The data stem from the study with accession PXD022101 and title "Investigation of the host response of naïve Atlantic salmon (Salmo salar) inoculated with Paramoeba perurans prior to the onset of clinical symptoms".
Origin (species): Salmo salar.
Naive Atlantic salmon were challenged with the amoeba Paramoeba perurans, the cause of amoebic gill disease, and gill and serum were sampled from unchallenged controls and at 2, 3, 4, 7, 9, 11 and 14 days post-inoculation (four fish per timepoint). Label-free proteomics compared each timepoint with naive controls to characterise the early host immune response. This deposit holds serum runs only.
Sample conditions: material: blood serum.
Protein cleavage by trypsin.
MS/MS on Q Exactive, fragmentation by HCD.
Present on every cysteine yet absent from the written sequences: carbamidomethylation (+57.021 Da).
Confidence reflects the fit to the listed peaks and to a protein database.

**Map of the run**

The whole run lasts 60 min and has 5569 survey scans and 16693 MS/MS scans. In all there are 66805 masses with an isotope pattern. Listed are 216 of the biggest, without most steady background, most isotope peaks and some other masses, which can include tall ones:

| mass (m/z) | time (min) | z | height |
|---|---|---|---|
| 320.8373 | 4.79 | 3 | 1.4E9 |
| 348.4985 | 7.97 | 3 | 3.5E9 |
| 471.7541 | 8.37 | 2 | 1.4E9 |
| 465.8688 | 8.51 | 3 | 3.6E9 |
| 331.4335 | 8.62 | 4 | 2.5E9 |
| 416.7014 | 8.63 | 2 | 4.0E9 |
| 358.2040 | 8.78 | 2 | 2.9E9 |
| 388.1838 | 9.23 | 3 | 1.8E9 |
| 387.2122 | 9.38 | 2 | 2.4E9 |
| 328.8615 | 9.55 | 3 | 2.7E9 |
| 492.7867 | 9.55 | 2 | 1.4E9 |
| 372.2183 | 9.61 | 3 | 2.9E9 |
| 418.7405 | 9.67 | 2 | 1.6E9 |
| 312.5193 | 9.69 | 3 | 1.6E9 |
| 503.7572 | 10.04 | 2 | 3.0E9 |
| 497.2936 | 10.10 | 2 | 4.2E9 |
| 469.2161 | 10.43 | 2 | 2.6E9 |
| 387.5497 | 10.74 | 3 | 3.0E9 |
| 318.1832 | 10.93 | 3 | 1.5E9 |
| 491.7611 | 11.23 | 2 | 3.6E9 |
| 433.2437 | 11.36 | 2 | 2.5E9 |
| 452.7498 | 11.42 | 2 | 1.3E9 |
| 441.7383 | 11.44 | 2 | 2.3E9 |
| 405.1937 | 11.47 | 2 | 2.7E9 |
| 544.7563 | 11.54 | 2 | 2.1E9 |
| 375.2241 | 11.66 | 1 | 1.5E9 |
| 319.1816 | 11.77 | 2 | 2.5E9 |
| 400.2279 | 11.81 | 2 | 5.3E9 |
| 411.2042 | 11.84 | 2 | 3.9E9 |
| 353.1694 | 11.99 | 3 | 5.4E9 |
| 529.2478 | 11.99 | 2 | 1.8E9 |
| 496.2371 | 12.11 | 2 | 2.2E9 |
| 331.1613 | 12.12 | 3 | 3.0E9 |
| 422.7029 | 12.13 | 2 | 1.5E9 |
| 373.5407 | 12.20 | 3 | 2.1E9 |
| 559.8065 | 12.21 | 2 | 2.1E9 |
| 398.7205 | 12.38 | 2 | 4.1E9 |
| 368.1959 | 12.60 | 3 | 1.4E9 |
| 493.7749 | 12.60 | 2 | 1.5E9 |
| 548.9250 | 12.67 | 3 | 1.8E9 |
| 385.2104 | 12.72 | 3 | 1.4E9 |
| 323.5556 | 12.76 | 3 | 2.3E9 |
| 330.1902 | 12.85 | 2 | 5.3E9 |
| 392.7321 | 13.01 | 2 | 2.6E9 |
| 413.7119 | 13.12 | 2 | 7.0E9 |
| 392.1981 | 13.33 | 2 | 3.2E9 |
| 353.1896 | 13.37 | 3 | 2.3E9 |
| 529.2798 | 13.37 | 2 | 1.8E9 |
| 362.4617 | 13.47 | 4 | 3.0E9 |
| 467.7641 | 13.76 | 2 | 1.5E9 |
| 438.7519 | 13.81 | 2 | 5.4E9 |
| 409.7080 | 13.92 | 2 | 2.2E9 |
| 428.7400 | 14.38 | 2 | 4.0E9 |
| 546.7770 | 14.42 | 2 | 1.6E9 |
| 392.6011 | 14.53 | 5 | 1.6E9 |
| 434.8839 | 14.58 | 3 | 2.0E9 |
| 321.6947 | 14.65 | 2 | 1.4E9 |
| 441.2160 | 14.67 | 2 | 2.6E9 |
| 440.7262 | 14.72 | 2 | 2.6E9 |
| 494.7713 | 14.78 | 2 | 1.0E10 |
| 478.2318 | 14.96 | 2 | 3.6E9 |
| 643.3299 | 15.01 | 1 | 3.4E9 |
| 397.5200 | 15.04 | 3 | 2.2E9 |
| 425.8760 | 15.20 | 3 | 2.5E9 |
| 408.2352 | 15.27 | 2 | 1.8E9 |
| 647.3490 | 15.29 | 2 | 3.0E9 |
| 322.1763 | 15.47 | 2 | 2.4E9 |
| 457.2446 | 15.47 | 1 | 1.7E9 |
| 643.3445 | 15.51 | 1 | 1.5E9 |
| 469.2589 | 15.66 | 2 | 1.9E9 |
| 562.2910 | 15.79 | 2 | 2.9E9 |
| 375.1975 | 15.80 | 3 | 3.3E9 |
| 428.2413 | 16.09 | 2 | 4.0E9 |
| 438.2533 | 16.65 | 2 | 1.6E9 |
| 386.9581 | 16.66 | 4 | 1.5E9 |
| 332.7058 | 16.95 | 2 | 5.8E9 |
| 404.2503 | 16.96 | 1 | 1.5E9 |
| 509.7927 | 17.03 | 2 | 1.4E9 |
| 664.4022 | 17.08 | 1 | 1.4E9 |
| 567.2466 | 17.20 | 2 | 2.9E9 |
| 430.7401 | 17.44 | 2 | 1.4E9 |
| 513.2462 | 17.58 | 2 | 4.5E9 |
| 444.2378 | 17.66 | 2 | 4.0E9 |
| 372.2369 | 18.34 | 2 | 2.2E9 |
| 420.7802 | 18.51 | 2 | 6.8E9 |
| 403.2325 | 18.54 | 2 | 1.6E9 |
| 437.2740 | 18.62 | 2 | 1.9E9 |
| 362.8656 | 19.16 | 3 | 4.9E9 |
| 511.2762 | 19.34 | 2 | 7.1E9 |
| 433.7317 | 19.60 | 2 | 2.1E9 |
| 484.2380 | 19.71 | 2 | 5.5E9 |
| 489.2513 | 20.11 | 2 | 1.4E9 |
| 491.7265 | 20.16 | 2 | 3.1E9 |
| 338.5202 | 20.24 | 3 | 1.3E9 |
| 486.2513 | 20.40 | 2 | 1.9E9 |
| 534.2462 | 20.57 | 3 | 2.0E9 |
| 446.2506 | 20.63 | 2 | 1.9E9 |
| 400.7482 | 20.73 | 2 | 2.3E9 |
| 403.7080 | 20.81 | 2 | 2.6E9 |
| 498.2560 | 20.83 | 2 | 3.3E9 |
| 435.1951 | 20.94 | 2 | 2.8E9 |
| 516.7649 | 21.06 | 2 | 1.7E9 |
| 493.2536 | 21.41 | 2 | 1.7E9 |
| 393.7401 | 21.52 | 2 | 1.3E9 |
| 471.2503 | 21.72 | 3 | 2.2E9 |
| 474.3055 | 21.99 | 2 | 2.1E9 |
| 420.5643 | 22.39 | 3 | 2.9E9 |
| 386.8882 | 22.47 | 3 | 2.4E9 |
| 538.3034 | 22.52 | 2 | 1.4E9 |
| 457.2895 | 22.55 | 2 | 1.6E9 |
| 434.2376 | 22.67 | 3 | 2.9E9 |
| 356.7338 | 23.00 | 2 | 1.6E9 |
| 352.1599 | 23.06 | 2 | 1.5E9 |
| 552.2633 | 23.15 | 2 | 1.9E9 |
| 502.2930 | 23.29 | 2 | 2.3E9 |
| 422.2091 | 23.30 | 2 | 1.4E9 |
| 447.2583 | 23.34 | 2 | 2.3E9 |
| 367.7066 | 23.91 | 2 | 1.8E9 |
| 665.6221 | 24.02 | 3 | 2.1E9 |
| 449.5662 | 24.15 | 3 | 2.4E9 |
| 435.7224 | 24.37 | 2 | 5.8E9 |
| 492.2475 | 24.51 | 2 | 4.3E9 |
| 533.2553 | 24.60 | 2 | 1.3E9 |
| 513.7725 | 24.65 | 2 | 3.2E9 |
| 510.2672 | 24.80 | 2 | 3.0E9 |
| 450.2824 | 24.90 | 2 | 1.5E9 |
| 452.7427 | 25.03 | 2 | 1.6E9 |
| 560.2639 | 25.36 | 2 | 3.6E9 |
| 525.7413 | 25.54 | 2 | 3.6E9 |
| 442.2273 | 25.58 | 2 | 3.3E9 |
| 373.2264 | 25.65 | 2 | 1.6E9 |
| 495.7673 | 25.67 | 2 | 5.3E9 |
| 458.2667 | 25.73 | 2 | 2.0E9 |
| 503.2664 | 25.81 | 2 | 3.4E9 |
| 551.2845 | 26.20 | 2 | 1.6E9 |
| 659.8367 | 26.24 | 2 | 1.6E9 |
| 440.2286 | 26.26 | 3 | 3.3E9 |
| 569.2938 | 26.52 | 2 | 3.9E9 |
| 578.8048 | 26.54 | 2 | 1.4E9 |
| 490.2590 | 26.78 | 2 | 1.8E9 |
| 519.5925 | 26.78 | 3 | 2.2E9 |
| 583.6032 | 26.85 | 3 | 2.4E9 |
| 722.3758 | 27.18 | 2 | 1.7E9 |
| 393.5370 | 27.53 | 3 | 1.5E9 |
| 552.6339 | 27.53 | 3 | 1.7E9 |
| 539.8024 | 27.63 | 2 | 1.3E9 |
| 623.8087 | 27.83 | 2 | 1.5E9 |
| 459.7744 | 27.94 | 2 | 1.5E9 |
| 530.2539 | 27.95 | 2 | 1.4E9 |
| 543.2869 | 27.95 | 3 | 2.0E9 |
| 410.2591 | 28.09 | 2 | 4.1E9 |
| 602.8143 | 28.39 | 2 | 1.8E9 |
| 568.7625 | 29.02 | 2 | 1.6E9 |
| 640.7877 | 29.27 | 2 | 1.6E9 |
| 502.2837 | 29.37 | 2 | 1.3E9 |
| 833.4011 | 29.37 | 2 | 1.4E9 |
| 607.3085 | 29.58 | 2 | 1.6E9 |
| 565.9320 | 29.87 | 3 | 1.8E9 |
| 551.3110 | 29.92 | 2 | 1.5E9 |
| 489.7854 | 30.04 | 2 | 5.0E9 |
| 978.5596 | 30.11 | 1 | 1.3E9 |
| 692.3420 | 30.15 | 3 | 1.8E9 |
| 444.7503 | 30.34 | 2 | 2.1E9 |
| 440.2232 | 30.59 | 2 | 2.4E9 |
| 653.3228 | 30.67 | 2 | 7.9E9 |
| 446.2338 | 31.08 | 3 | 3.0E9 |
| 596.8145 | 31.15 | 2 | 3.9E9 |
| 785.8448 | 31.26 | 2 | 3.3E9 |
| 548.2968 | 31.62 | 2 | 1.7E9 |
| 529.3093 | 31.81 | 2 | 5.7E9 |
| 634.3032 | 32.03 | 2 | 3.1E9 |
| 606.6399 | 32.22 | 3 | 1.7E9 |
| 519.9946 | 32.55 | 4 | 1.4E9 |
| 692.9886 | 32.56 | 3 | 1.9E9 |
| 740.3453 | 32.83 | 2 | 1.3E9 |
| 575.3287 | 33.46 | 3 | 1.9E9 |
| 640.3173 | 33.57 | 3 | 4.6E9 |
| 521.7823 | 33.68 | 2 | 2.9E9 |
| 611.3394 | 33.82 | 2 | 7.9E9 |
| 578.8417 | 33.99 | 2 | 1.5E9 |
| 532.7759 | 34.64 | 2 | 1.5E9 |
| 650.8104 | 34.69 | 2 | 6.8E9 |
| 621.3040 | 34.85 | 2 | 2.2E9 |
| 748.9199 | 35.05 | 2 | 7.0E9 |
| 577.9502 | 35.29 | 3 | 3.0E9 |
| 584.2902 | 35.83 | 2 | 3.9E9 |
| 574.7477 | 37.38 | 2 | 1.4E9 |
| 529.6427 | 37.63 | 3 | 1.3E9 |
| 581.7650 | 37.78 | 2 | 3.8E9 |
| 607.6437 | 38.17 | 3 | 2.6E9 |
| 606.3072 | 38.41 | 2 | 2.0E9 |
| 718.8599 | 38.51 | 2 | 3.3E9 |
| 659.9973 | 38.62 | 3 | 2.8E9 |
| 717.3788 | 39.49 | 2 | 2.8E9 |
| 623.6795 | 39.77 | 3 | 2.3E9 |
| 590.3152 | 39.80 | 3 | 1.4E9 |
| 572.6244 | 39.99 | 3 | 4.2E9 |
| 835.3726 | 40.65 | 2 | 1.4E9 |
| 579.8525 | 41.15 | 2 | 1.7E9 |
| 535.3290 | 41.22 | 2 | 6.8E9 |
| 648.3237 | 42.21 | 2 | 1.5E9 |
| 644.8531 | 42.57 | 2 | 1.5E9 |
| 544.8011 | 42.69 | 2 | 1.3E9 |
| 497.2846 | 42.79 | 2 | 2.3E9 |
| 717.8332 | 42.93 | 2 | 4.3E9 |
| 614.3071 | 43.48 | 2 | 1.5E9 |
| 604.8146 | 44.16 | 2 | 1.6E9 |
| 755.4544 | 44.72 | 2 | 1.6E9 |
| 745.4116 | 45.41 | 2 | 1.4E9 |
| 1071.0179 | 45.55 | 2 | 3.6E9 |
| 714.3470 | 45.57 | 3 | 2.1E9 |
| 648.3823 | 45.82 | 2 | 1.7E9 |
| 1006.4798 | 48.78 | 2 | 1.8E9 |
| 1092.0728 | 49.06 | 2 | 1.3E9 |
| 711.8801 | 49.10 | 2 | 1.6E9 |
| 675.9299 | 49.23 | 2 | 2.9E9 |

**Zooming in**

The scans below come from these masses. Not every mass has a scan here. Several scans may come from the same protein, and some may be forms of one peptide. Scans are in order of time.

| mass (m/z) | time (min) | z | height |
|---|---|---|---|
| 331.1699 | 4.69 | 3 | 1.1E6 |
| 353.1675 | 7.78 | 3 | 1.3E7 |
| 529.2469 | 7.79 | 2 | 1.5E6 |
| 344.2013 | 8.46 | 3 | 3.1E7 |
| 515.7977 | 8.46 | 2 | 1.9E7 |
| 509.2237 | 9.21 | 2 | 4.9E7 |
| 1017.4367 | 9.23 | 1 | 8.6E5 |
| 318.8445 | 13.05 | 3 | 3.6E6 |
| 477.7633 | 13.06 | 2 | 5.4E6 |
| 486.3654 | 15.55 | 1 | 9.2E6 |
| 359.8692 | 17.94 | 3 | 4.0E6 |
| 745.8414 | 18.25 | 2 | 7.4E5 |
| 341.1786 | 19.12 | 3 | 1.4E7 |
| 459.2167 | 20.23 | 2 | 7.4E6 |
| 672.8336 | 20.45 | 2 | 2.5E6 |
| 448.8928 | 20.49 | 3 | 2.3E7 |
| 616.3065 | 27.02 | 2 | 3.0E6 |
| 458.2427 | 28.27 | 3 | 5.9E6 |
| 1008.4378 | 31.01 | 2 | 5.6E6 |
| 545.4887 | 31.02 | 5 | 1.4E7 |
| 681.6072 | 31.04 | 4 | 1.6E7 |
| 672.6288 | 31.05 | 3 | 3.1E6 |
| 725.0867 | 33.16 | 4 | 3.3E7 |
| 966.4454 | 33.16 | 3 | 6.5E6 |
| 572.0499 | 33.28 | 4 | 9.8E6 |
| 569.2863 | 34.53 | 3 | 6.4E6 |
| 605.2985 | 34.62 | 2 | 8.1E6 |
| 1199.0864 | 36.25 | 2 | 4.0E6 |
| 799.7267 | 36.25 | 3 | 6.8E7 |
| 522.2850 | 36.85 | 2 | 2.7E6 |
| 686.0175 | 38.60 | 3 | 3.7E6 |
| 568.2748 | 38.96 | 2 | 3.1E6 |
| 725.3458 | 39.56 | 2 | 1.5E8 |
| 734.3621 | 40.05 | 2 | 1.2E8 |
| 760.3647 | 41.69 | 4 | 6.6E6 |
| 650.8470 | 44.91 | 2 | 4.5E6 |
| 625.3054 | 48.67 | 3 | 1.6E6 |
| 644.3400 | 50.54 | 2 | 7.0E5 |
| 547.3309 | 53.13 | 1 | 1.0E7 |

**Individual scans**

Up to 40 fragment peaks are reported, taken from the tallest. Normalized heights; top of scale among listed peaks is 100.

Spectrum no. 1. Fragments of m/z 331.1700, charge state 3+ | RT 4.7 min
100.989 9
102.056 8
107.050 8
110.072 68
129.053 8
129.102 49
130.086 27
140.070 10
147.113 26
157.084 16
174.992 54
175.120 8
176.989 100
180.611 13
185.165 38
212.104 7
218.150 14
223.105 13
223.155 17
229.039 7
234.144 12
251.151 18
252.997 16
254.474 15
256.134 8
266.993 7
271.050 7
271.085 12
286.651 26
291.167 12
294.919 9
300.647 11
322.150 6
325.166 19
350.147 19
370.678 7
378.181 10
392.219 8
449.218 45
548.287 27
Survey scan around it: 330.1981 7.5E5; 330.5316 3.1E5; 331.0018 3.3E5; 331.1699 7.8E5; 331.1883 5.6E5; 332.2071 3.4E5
Fragment assignments: 110.072: imm(H); 129.102: y1-H2O; 130.086: y1-NH3; 147.113: y1; 234.144: y2; 256.134: y5-H2O++; 291.167: y3; 300.647: b5++; 322.150: a3; 325.166: precursor-H2O+++; 350.147: b3; 370.678: b7-H2O++; 392.219: y4
Candidates:
1) (-17.03)-QTHIHTGSK, 99%

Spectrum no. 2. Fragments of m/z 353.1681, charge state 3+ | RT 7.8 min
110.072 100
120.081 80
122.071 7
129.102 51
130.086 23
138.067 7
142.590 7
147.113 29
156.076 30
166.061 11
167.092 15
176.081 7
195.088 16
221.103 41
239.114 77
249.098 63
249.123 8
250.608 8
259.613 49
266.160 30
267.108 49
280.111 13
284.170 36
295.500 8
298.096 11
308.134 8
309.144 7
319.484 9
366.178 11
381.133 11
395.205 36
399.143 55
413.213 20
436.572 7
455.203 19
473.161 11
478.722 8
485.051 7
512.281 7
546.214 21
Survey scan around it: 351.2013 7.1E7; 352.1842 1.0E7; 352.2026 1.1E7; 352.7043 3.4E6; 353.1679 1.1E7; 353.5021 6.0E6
Fragment assignments: 110.072: imm(H); 120.081: imm(F); 129.102: y1-H2O; 130.086: y1-NH3; 142.590: y2++; 147.113: y1; 221.103: b2-H2O; 239.114: b2; 249.098: internal EH-H2O; 266.160: y2-H2O; 267.108: internal EH; 284.170: y2; 298.096: internal HC; 319.484: y7+++; 366.178: internal VEH; 381.133: b3-H2O; 395.205: y3-H2O; 399.143: b3; 413.213: y3; 478.722: y7++; 512.281: y4; 546.214: b4
Candidates:
1) THCFVEHK, 99%

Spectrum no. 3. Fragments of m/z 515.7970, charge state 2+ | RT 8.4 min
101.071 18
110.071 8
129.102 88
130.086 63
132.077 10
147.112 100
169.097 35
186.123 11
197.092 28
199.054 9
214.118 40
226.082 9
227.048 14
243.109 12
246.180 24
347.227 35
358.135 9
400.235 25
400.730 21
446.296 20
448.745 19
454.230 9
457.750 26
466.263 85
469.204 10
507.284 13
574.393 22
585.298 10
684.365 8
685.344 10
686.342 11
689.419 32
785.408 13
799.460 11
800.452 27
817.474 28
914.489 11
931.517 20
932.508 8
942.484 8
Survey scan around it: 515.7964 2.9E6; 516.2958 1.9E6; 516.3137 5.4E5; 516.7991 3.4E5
Fragment assignments: 101.071: imm(Q); 129.102: y1-H2O; 130.086: y1-NH3; 147.112: y1; 186.123: a2; 197.092: b2-NH3; 214.118: b2; 243.109: internal NQ; 246.180: y2; 347.227: y3; 358.135: internal NQD; 400.235: y7-H2O++; 400.730: y7-NH3++; 446.296: y4; 457.750: y8-NH3++; 466.263: y8++; 507.284: precursor-NH3++; 574.393: y5; 585.298: b5; 684.365: b6; 689.419: y6; 785.408: b7; 799.460: y7-H2O; 800.452: y7-NH3; 817.474: y7; 914.489: y8-NH3; 931.517: y8
Candidates:
1) VNQDKVTVK, 99%

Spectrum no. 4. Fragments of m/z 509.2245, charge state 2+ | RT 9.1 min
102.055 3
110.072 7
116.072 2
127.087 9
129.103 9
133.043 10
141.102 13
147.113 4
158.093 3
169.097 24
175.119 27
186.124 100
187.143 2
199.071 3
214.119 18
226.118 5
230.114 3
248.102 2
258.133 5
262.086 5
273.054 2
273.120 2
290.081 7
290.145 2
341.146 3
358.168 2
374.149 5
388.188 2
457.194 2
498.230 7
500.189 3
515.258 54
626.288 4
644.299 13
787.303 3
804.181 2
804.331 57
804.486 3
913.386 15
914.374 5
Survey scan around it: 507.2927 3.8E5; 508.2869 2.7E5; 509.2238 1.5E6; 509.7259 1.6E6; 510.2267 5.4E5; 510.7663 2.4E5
Fragment assignments: 102.055: imm(E); 133.043: imm(C(cam)); 158.093: y1-NH3; 175.119: y1; 186.124: a2; 214.119: b2; 226.118: internal PQ; 258.133: y4++; 262.086: internal CE-CO; 273.120: y2-NH3; 290.081: internal CE; 290.145: y2; 341.146: internal PQD; 374.149: b3; 498.230: y4-NH3; 515.258: y4; 626.288: y5-H2O; 644.299: y5; 787.303: y6-NH3; 804.331: y6
Candidates:
1) NVCEPQDR, 99%

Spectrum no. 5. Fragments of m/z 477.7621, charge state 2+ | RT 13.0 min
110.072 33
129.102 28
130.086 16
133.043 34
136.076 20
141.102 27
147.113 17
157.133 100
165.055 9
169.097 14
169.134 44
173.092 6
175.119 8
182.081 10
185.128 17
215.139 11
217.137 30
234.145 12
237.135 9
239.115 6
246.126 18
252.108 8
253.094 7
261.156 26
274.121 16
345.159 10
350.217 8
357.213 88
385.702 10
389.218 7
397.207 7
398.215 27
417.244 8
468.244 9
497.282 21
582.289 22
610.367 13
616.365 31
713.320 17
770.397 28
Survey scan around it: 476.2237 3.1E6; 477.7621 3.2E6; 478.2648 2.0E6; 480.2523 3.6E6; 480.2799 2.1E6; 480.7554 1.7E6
Fragment assignments: 110.072: imm(H); 129.102: y1-H2O; 130.086: y1-NH3; 133.043: imm(C(cam)); 147.113: y1; 157.133: a2; 185.128: b2; 261.156: y2; 345.159: b3; 350.217: internal IVH; 385.702: y6++; 398.215: y3; 497.282: y4; 610.367: y5; 770.397: y6
Candidates:
1) ALCIVHNK, 99%

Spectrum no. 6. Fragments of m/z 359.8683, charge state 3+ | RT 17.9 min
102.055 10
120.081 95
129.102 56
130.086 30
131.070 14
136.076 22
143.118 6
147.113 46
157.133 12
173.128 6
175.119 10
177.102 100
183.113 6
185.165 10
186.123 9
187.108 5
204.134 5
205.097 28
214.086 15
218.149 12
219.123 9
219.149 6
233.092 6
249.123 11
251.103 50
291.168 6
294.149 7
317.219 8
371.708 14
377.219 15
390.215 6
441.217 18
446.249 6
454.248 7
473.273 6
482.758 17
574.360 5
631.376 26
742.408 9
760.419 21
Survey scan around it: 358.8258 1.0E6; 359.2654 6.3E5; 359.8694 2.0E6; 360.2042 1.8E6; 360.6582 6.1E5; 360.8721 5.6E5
Fragment assignments: 102.055: imm(E); 120.081: imm(F); 129.102: y1-H2O; 130.086: y1-NH3; 143.118: a2; 147.113: y1; 218.149: y2; 317.219: y3; 371.708: y7-H2O++; 454.248: y8++; 482.758: y9++; 574.360: y5; 631.376: y6; 742.408: y7-H2O; 760.419: y7
Candidates:
1) IGFEGKEVAK, 99%

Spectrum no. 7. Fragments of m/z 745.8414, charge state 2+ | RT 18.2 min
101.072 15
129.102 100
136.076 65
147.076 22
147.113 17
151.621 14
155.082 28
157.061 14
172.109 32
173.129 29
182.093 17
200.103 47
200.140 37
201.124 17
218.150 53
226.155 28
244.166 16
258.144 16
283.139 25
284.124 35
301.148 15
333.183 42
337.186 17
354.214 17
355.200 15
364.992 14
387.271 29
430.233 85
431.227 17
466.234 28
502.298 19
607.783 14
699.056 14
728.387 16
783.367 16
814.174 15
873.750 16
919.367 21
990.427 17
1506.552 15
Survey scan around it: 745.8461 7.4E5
Fragment assignments: 101.072: a1; 129.102: y1-H2O; 147.113: y1; 172.109: a2; 182.093: b2-H2O; 200.103: b2; 200.140: y2-H2O; 201.124: y2-NH3; 218.150: y2; 283.139: b3-H2O; 284.124: b3-NH3; 301.148: b3; 333.183: y3; 430.233: y4; 919.367: y8; 990.427: y9
Candidates:
1) QATVTAMDQDPDAK, 99%

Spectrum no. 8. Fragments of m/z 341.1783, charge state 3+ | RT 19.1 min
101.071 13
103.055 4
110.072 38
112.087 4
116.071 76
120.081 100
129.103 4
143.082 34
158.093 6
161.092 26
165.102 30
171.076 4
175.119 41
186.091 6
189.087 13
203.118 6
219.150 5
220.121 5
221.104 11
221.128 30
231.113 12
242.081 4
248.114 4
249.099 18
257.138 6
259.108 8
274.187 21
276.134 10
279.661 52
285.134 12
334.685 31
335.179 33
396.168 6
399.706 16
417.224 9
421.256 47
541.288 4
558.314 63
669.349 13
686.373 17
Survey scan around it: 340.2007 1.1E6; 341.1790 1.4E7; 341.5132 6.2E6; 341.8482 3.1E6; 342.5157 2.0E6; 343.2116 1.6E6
Fragment assignments: 101.071: imm(Q); 110.072: imm(H); 112.087: imm(R-NH3); 120.081: imm(F); 158.093: y1-NH3; 161.092: a2; 171.076: b2-H2O; 175.119: y1; 189.087: b2; 257.138: internal HF-CO; 274.187: y2; 276.134: internal FQ; 279.661: y4++; 285.134: internal HF; 335.179: precursor-H2O+++; 417.224: y6++; 421.256: y3; 541.288: y4-NH3; 558.314: y4; 669.349: y5-NH3; 686.373: y5
Candidates:
1) STFQHFVR, 99%

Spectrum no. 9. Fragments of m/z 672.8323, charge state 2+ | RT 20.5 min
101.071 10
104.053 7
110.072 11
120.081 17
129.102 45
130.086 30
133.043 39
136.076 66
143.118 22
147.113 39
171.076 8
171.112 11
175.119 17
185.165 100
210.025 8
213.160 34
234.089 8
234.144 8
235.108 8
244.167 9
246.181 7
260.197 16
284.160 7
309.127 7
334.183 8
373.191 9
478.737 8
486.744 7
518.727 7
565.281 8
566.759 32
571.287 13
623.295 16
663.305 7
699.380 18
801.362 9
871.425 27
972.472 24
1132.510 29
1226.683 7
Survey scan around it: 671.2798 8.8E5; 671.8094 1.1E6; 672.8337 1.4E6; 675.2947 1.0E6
Fragment assignments: 120.081: imm(F); 129.102: y1-H2O; 130.086: y1-NH3; 133.043: imm(C(cam)); 136.076: imm(Y); 147.113: y1; 185.165: a2; 213.160: b2; 373.191: b3; 486.744: y9++; 566.759: y10++; 571.287: y5; 623.295: y11++; 699.380: y6; 871.425: y8; 972.472: y9; 1132.510: y10
Candidates:
1) VLCTGDKGFGYK, 99%

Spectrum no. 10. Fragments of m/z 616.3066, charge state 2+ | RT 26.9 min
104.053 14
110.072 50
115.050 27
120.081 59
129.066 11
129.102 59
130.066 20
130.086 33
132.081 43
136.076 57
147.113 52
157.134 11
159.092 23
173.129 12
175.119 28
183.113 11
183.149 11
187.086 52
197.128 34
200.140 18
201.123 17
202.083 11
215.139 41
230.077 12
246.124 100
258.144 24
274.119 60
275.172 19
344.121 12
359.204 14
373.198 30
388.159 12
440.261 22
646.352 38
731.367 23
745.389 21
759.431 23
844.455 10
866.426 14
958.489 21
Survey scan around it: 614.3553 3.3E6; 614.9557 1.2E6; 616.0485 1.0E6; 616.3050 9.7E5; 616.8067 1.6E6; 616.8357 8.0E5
Fragment assignments: 129.102: y1-H2O; 130.086: y1-NH3; 147.113: y1; 159.092: imm(W); 246.124: a2; 258.144: y2-NH3; 274.119: b2; 275.172: y2; 344.121: internal NDN; 388.159: b3; 731.367: y6; 844.455: y7; 958.489: y8
Candidates:
1) SWNINDNIQK, 99%

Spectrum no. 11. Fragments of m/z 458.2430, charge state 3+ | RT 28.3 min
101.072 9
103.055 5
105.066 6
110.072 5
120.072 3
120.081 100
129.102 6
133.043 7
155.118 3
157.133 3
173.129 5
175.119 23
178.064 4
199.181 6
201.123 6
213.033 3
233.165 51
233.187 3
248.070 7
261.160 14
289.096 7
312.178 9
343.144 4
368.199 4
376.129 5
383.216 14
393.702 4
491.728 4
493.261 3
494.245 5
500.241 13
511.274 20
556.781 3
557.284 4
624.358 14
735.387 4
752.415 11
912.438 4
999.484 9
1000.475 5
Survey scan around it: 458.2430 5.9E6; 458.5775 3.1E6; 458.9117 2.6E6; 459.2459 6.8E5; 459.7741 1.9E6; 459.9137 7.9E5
Fragment assignments: 101.072: imm(Q); 110.072: imm(H); 120.081: imm(F); 133.043: imm(C(cam)); 173.129: internal IS-CO; 175.119: y1; 201.123: internal IS; 233.165: a2; 248.070: internal SC; 261.160: b2; 289.096: internal CQ; 312.178: y2; 368.199: y6-NH3++; 376.129: internal SCQ; 383.216: y3; 491.728: y8-NH3++; 493.261: y4-H2O; 494.245: y4-NH3; 500.241: y8++; 511.274: y4; 556.781: y9++; 557.284: y9++ 13C; 624.358: y5; 735.387: y6-NH3; 752.415: y6; 912.438: y7; 999.484: y8
Candidates:
1) FLISCQIQAHR, 99%

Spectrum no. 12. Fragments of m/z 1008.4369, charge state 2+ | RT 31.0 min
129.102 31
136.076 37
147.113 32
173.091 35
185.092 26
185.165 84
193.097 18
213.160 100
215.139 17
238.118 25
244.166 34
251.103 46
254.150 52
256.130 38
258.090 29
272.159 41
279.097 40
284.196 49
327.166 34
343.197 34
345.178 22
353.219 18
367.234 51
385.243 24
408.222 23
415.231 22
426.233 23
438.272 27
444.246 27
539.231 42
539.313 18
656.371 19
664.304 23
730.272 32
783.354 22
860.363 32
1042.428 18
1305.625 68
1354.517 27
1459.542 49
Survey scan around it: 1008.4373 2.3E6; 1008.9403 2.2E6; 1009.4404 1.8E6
Fragment assignments: 129.102: y1-H2O; 147.113: y1; 185.165: a2; 213.160: b2; 254.150: internal VAT-H2O; 272.159: internal VAT; 284.196: b3; 345.178: internal ATTA; 367.234: b4-H2O; 385.243: b4; 539.231: y4; 539.313: b6-H2O; 730.272: y12++; 783.354: y6; 1042.428: y9; 1459.542: y12
Candidates:
1) IVATTAPCCSGDMITCMK, 90%

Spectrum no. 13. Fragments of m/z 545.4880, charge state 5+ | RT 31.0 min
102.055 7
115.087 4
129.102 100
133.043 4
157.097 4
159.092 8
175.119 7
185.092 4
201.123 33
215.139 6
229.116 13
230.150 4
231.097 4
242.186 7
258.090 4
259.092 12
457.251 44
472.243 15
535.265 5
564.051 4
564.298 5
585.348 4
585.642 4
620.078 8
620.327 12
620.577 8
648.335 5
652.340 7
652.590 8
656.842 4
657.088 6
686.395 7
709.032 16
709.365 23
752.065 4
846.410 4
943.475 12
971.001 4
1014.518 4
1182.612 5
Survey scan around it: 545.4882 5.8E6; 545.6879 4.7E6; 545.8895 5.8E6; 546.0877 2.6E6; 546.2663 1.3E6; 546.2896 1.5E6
Fragment assignments: 102.055: imm(E); 133.043: imm(C(cam)); 157.097: internal PS-CO; 159.092: imm(W); 175.119: y1; 185.092: internal PS; 201.123: a2; 229.116: b2; 230.150: internal TK; 231.097: internal EE-CO; 242.186: internal IK; 258.090: internal PC; 259.092: internal EE; 457.251: y4; 472.243: y8++; 585.348: y5; 585.642: y15+++; 686.395: y6; 709.032: y18+++; 709.365: y18+++ 13C; 943.475: y8; 971.001: y16++; 1014.518: y17++; 1182.612: b20++
Candidates:
1) VEEIKPSWTARPICLPCTKPANR, 99%

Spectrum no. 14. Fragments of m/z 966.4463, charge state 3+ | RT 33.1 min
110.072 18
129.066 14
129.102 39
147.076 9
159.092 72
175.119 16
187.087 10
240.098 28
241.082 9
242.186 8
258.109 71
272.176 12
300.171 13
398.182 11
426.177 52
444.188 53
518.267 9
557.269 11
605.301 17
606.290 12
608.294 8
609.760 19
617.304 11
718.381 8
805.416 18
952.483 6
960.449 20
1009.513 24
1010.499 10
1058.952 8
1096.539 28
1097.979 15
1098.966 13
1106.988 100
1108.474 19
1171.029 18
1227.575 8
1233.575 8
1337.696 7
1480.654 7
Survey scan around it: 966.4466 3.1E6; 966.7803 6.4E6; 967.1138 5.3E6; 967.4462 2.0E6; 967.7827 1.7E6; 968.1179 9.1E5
Fragment assignments: 110.072: imm(H); 159.092: imm(W); 175.119: y1; 240.098: b2-H2O; 241.082: b2-NH3; 242.186: internal LK; 258.109: b2; 272.176: internal WL-CO; 300.171: internal WL; 426.177: b3-H2O; 444.188: b3; 518.267: y5; 557.269: b4; 605.301: y6; 608.294: y12-H2O++; 617.304: y12++; 718.381: y7; 805.416: y8; 952.483: y9; 960.449: precursor-H2O+++; 1009.513: y10; 1096.539: y11; 1097.979: y21-H2O++; 1106.988: y21++; 1171.029: y22++; 1227.575: y23++; 1480.654: y14
Candidates:
1) EQWLKPGESQSFSCHSGFSLSGSAQR, 99%

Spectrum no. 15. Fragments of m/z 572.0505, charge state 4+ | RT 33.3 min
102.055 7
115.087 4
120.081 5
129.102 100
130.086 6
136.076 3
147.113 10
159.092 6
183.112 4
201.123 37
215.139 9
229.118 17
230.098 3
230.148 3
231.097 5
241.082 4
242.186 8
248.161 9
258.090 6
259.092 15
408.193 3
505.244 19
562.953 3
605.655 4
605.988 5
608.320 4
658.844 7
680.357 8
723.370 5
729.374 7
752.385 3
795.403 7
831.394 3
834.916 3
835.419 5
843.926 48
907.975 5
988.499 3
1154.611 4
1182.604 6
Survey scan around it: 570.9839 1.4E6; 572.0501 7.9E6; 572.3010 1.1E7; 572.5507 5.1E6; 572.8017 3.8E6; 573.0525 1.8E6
Against scan 13, the neutral mass is about 438.23 Da lighter. The peaks in common include that scan's b2. Moved by the same mass, divided by the ion's charge: scan 13's y5 to 147.113 (y1 here), y6 to 248.161 (y2 here), y8 to 505.244 (y4 here), y17++ to 795.403 (y13++ here), y18+++ to 562.953 (y14+++ here).
Fragment assignments: 102.055: imm(E); 129.102: y1-H2O; 130.086: y1-NH3; 147.113: y1; 159.092: imm(W); 201.123: a2; 229.118: b2; 230.098: internal PC-CO; 230.148: y2-H2O; 231.097: internal EE-CO; 241.082: internal EE-H2O; 242.186: internal IK; 248.161: y2; 258.090: internal PC; 259.092: internal EE; 408.193: y3; 505.244: y4; 562.953: y14+++; 605.655: y15+++; 605.988: y15+++ 13C; 608.320: y10++; 658.844: y11++; 729.374: y18+++; 795.403: y13++; 834.916: y14-H2O++; 835.419: y14-NH3++; 843.926: y14++; 907.975: y15++; 988.499: y8
Candidates:
1) VEEIKPSWTARPICLPCTK, 99%

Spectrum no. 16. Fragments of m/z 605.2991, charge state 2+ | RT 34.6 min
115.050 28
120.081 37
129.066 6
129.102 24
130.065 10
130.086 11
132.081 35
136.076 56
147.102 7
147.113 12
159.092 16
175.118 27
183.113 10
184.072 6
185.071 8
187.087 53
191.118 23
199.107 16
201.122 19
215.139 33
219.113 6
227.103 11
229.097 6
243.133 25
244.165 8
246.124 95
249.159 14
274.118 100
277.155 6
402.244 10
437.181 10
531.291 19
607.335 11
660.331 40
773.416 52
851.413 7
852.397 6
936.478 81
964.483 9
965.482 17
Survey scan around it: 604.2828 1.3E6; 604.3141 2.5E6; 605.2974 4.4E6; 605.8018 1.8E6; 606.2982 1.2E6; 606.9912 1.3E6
Fragment assignments: 136.076: imm(Y); 159.092: imm(W); 175.118: y1; 215.139: internal LE-CO; 243.133: internal LE; 246.124: a2; 249.159: internal YL-CO; 274.118: b2; 277.155: internal YL; 402.244: y3; 437.181: b3; 531.291: y4; 660.331: y5; 773.416: y6; 936.478: y7
Candidates:
1) SWYLEENIR, 99%

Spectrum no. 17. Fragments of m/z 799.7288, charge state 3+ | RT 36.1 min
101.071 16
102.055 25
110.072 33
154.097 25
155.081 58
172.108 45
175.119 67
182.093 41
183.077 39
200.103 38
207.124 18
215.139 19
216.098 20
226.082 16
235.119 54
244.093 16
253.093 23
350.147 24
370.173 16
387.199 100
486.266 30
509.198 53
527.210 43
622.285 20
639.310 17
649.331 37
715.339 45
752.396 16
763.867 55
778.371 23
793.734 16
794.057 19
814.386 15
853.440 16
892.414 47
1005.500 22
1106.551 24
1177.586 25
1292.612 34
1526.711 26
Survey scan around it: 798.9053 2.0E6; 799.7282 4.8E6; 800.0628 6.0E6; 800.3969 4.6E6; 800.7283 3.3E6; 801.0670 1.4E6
Fragment assignments: 101.071: a1; 102.055: imm(E); 110.072: imm(H); 172.108: a2; 175.119: y1; 182.093: b2-H2O; 183.077: b2-NH3; 200.103: b2; 207.124: internal PH-CO; 215.139: internal TL; 216.098: internal NT; 226.082: internal EN-H2O; 235.119: internal PH; 244.093: internal EN; 253.093: internal HD; 350.147: internal PHD; 370.173: y3-NH3; 387.199: y3; 486.266: y4; 527.210: b5-NH3; 639.310: b6-H2O; 649.331: y5; 715.339: y12++; 752.396: b7-H2O; 763.867: y13++; 778.371: y6; 794.057: precursor-NH3+++; 814.386: y14++; 853.440: b8-H2O; 892.414: y7; 1005.500: y8; 1106.551: y9; 1177.586: y10; 1292.612: y11; 1526.711: y13
Candidates:
1) QAENTLLTPHDATLNEYVPDR, 99%

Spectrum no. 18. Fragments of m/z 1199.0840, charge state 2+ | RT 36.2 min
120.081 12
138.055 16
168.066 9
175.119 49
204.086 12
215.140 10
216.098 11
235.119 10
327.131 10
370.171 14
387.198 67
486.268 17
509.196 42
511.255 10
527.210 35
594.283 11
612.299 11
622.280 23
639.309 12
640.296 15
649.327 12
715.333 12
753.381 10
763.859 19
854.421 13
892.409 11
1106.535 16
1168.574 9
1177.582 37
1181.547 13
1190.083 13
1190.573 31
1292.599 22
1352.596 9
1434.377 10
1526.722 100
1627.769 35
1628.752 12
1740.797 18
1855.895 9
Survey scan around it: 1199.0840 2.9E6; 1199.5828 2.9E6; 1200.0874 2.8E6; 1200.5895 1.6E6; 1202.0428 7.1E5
The same neutral mass as scan 17, at another charge and at about the same time. Recurring here: scan 17's y5, y7, y9, y10, y11, y12++, y13 and y13++.
Fragment assignments: 175.119: y1; 215.140: internal TL; 216.098: internal NT; 235.119: internal PH; 370.171: y3-NH3; 387.198: y3; 486.268: y4; 527.210: b5-NH3; 639.309: b6-H2O; 640.296: b6-NH3; 649.327: y5; 715.333: y12++; 753.381: b14++; 763.859: y13++; 854.421: b8-NH3; 892.409: y7; 1106.535: y9; 1177.582: y10; 1190.083: precursor-H2O++; 1190.573: precursor-NH3++; 1292.599: y11; 1526.722: y13; 1627.769: y14
Candidates:
1) QAENTLLTPHDATLNEYVPDR, 99%

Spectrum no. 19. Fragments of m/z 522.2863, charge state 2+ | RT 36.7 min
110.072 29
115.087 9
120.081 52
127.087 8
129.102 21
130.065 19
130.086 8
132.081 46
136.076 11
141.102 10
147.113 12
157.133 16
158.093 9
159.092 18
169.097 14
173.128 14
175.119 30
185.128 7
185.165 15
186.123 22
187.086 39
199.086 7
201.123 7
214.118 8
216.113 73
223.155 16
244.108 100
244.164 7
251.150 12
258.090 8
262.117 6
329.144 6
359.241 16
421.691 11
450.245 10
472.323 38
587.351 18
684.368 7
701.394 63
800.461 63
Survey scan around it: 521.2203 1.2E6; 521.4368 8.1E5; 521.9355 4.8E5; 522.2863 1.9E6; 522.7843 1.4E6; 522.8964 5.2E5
Fragment assignments: 157.133: internal IA-CO; 158.093: y1-NH3; 159.092: imm(W); 175.119: y1; 185.128: internal IA; 186.123: internal VN-CO; 214.118: internal VN; 216.113: a2; 244.108: b2; 329.144: internal VND; 359.241: y3; 472.323: y4; 587.351: y5; 684.368: y6-NH3; 701.394: y6; 800.461: y7
Candidates:
1) GWVNDIALR, 99%

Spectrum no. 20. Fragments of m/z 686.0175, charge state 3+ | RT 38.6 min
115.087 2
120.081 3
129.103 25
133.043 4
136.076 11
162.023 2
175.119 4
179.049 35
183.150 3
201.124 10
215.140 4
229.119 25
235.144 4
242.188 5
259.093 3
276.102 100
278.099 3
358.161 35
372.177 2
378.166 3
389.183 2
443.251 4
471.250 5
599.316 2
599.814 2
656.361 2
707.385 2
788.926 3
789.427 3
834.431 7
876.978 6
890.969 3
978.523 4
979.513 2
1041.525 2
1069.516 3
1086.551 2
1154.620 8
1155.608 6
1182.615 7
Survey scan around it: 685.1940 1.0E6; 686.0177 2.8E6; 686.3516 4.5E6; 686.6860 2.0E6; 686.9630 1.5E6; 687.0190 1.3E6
Compared with scan 15, the neutral mass is about 229.14 Da lighter. The peaks in common include scan 15's b2. Shifted by that mass: that scan's y3 to 179.049 (y1 here), y4 to 276.102 (y2 here).
Fragment assignments: 133.043: imm(C(cam)); 179.049: y1; 201.124: a2; 229.119: b2; 242.188: internal IK; 259.093: internal EE; 276.102: y2; 358.161: b3; 372.177: internal EEI; 389.183: y3; 443.251: a4; 471.250: b4; 834.431: b14++; 890.969: b15++; 1069.516: y9-H2O
Candidates:
1) VEEIKPSWTARPICLPC, 85%
2) none of these, 15%

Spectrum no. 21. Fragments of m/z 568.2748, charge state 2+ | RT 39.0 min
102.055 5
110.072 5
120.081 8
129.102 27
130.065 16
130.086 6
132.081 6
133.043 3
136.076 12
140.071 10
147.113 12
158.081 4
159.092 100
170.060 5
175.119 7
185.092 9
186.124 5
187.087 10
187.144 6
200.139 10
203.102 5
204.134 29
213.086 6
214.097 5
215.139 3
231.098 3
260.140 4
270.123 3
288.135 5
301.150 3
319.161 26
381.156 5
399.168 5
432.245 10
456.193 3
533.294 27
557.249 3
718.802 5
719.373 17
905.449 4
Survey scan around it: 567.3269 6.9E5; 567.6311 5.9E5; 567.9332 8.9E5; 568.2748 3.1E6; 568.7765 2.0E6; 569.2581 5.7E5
Fragment assignments: 102.055: a1; 129.102: y1-H2O; 130.086: y1-NH3; 147.113: y1; 159.092: imm(W); 186.124: y2-H2O; 187.144: internal TI-CO; 203.102: a2; 204.134: y2; 213.086: b2-H2O; 215.139: internal TI; 231.098: b2; 260.140: internal TW-CO; 270.123: internal TW-H2O; 288.135: internal TW; 301.150: y3-H2O; 319.161: y3; 399.168: b3-H2O; 432.245: y4; 533.294: y5; 719.373: y6; 905.449: y7
Candidates:
1) ETWWTIDGK, 99%

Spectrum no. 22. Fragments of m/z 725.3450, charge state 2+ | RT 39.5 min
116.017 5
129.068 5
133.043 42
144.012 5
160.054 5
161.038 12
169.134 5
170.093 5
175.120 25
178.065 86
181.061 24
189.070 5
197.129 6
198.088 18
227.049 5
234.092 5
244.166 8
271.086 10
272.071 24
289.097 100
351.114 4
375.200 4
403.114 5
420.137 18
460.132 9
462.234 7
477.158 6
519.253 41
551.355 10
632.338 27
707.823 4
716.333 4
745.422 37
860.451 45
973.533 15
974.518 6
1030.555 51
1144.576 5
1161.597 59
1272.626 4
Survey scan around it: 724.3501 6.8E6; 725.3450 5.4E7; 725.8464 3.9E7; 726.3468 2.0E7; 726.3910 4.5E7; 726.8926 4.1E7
Fragment assignments: 133.043: a1; 175.120: y1; 189.070: internal MG; 271.086: b2-H2O; 272.071: b2-NH3; 289.097: b2; 375.200: y3; 403.114: b3-NH3; 420.137: b3; 460.132: b4-NH3; 462.234: y4; 477.158: b4; 519.253: y5; 632.338: y6; 745.422: y7; 860.451: y8; 973.533: y9; 1030.555: y10; 1144.576: y11-NH3; 1161.597: y11; 1272.626: y12-NH3
Candidates:
1) CQMGLDLLGSAER, 99%

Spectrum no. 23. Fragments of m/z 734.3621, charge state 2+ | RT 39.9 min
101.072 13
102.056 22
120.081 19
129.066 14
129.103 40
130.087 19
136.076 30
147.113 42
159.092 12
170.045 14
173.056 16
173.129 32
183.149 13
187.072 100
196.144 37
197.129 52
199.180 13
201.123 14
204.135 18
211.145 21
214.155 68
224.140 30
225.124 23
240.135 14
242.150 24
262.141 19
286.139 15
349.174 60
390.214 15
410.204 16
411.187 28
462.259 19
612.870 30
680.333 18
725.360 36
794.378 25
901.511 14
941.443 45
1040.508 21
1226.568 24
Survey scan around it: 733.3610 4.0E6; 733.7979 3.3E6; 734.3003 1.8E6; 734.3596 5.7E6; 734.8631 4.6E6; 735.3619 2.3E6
Fragment assignments: 101.072: a1; 102.056: imm(E); 120.081: imm(F); 129.103: y1-H2O; 130.087: y1-NH3; 147.113: y1; 173.129: internal IS-CO; 187.072: internal GE; 201.123: internal IS; 214.155: a2; 224.140: b2-H2O; 225.124: b2-NH3; 242.150: b2; 262.141: y2; 286.139: internal GEV; 349.174: y3; 410.204: b4-H2O; 411.187: b4-NH3; 462.259: y4; 680.333: y6; 725.360: precursor-H2O++; 794.378: y7; 941.443: y8; 1040.508: y9; 1226.568: y11
Candidates:
1) QLGEVFNSMISDK, 99%

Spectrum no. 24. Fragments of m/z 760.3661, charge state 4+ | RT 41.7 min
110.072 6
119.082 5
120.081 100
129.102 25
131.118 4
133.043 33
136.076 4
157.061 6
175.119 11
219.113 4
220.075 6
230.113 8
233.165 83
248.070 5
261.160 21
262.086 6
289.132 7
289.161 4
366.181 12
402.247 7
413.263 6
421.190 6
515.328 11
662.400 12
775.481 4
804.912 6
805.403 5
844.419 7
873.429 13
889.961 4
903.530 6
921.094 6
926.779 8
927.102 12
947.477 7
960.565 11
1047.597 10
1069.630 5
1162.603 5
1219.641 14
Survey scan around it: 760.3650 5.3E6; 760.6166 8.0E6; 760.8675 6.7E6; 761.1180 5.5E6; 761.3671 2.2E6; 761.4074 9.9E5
Fragment assignments: 110.072: imm(H); 120.081: imm(F); 133.043: imm(C(cam)); 175.119: y1; 220.075: internal CS-CO; 233.165: a2; 248.070: internal CS; 261.160: b2; 262.086: internal TC; 289.132: internal CK; 289.161: y2; 402.247: y3; 421.190: b3; 515.328: y4; 662.400: y5; 775.481: y6; 804.912: y15++; 844.419: y25+++; 873.429: y26+++; 889.961: y17++; 903.530: y8; 926.779: y27+++; 947.477: y18++; 960.565: y9; 1047.597: y10; 1162.603: y11; 1219.641: y12
Candidates:
1) FLCSGGSADHIDAVTCKGDSGGALFLLNR, 99%

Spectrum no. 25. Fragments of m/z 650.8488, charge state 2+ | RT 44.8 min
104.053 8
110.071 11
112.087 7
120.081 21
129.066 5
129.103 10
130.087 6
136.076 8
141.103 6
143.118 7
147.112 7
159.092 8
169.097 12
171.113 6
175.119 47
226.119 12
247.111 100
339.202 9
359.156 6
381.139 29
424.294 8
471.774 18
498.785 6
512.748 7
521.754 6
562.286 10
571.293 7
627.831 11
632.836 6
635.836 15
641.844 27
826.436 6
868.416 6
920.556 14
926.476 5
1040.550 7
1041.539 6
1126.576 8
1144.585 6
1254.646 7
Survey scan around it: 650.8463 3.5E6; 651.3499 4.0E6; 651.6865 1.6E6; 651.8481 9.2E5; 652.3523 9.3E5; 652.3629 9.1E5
Fragment assignments: no assignments
Candidates: unknown

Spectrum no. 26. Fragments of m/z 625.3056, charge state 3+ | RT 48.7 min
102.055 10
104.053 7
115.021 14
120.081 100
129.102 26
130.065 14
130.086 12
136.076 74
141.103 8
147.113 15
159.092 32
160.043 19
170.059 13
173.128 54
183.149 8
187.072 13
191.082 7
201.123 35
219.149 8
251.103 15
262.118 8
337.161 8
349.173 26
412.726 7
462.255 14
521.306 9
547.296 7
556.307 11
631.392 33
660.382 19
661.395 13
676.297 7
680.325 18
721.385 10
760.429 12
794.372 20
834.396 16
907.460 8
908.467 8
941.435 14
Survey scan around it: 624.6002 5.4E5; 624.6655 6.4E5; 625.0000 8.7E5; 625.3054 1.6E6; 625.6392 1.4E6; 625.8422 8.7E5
Against scan 23, the neutral mass is about 406.19 Da heavier. Shared peaks include that scan's y1, y3, y4, y6, y7 and y8.
Fragment assignments: 102.055: imm(E); 104.053: imm(M); 120.081: imm(F); 129.102: y1-H2O; 130.086: y1-NH3; 136.076: imm(Y); 147.113: y1; 173.128: internal IS-CO; 187.072: internal GE; 201.123: internal IS; 251.103: a2; 262.118: internal FN; 349.173: y3; 462.255: y4; 680.325: y6; 794.372: y7; 834.396: b7; 941.435: y8
Candidates:
1) DYKQLGEVFNSMISDK, 90%

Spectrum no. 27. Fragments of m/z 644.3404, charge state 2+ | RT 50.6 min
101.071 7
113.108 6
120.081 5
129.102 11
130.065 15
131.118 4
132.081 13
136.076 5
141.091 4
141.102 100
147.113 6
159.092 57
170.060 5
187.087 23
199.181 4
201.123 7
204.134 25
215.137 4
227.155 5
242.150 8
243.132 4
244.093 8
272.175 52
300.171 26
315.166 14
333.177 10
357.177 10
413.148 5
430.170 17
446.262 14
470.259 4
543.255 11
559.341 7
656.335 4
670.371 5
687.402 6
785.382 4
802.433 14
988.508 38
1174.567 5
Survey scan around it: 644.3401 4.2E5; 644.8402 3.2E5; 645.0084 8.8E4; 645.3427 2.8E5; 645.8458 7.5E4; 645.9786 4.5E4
Fragment assignments: 101.071: imm(Q); 129.102: y1-H2O; 147.113: y1; 159.092: imm(W); 204.134: y2; 215.137: internal IE-CO; 242.150: internal QI; 243.132: internal IE; 244.093: internal DQ; 272.175: a2; 300.171: b2; 315.166: y3-H2O; 333.177: y3; 357.177: internal DQI; 430.170: internal WDQ; 446.262: y4; 470.259: internal DQII; 543.255: internal WDQI; 559.341: y5; 670.371: y6-NH3; 687.402: y6; 802.433: y7; 988.508: y8
Candidates:
1) IWWDQIIEGK, 98%

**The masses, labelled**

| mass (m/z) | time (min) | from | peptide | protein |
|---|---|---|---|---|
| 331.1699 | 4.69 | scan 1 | (-17.03)-QTHIHTGSK | C3/C5 convertase (A0A1S3NRD5) |
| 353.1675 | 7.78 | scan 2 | THCFVEHK | Albumin 2-like (A0A1S3M7K5) |
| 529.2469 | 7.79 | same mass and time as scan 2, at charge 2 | THCFVEHK | Albumin 2-like (A0A1S3M7K5) |
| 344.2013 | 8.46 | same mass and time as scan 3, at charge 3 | VNQDKVTVK | C3/C5 convertase (A0A1S3NRD5) |
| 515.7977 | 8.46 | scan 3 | VNQDKVTVK | C3/C5 convertase (A0A1S3NRD5) |
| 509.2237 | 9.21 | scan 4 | NVCEPQDR | C3/C5 convertase (A0A1S3NRD5) |
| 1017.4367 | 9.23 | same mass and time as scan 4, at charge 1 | NVCEPQDR | C3/C5 convertase (A0A1S3NRD5) |
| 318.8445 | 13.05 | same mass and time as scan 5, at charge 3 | ALCIVHNK | Albumin 2-like (A0A1S3M7K5) |
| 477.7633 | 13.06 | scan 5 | ALCIVHNK | Albumin 2-like (A0A1S3M7K5) |
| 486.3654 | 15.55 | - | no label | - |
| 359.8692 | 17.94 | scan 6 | IGFEGKEVAK | C3/C5 convertase (A0A1S3NRD5) |
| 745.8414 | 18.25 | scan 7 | QATVTAMDQDPDAK | mep1a.2 |
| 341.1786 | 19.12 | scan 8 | STFQHFVR | Albumin 2-like (A0A1S3M7K5) |
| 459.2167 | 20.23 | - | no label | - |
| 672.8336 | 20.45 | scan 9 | VLCTGDKGFGYK | ppia1 |
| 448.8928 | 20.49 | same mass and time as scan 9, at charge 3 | VLCTGDKGFGYK | ppia1 |
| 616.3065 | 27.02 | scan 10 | SWNINDNIQK | Coagulation factor VIII (A0ABM3ES80) |
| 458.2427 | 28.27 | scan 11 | FLISCQIQAHR | Coagulation factor VIII (A0ABM3ES80) |
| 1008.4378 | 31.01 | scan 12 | IVATTAPCCSGDMITCMK | Albumin 2-like (A0A1S3M7K5) |
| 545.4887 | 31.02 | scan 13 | VEEIKPSWTARPICLPCTKPANR | C3/C5 convertase (A0A1S3NRD5) |
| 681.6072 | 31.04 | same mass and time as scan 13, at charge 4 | VEEIKPSWTARPICLPCTKPANR | C3/C5 convertase (A0A1S3NRD5) |
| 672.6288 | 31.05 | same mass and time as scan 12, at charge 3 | IVATTAPCCSGDMITCMK | Albumin 2-like (A0A1S3M7K5) |
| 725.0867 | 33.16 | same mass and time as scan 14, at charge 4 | EQWLKPGESQSFSCHSGFSLSGSAQR | C3/C5 convertase (A0A1S3NRD5) |
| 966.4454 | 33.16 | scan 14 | EQWLKPGESQSFSCHSGFSLSGSAQR | C3/C5 convertase (A0A1S3NRD5) |
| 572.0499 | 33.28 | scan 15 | VEEIKPSWTARPICLPCTK | C3/C5 convertase (A0A1S3NRD5) |
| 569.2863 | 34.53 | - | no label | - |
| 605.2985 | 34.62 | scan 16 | SWYLEENIR | Coagulation factor VIII (A0ABM3ES80) |
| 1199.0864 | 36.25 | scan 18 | QAENTLLTPHDATLNEYVPDR | C3/C5 convertase (A0A1S3NRD5) |
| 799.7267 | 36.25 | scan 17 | QAENTLLTPHDATLNEYVPDR | C3/C5 convertase (A0A1S3NRD5) |
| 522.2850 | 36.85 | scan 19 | GWVNDIALR | Coagulation factor VIII (A0ABM3ES80) |
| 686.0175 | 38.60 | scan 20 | VEEIKPSWTARPICLPC | C3/C5 convertase (A0A1S3NRD5) |
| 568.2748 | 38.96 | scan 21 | ETWWTIDGK | il-1racp |
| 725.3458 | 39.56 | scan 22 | CQMGLDLLGSAER | C3/C5 convertase (A0A1S3NRD5) |
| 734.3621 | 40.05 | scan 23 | QLGEVFNSMISDK | C3/C5 convertase (A0A1S3NRD5) |
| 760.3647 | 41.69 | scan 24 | FLCSGGSADHIDAVTCKGDSGGALFLLNR | C3/C5 convertase (A0A1S3NRD5) |
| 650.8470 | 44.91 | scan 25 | no label | - |
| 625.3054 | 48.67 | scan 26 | DYKQLGEVFNSMISDK | C3/C5 convertase (A0A1S3NRD5) |
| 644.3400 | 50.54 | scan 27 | IWWDQIIEGK | mep1a.2 |
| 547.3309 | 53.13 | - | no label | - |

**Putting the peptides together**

- Scans 1, 3, 4, 6, 13, 14, 15, 17, 18, 20, 22, 23, 24 and 26: 13 peptides of C3/C5 convertase (si:ch1073-280e3.1, A0A1S3NRD5). These scans cover residues 142-167, 215-227, 486-501, 571-589, 622-644, 685-693, 700-749 and 764-771 of its 808 residues.
- Scans 2, 5, 8 and 12: 4 peptides of Albumin 2-like (LOC106570911, A0A1S3M7K5). These scans cover residues 114-121, 201-208, 216-223 and 256-273 of its 608 residues.
- Scans 7 and 27: 2 peptides of Meprin A subunit (mep1a.2, A0A1S3MAL5). These scans cover residues 177-186 and 505-518 of its 709 residues.
- Scans 10, 11, 16 and 19: 4 peptides of Coagulation factor VIII (LOC106604360, A0ABM3ES80). These scans cover residues 319-329, 594-603, 1293-1301 and 1721-1729 of its 1741 residues.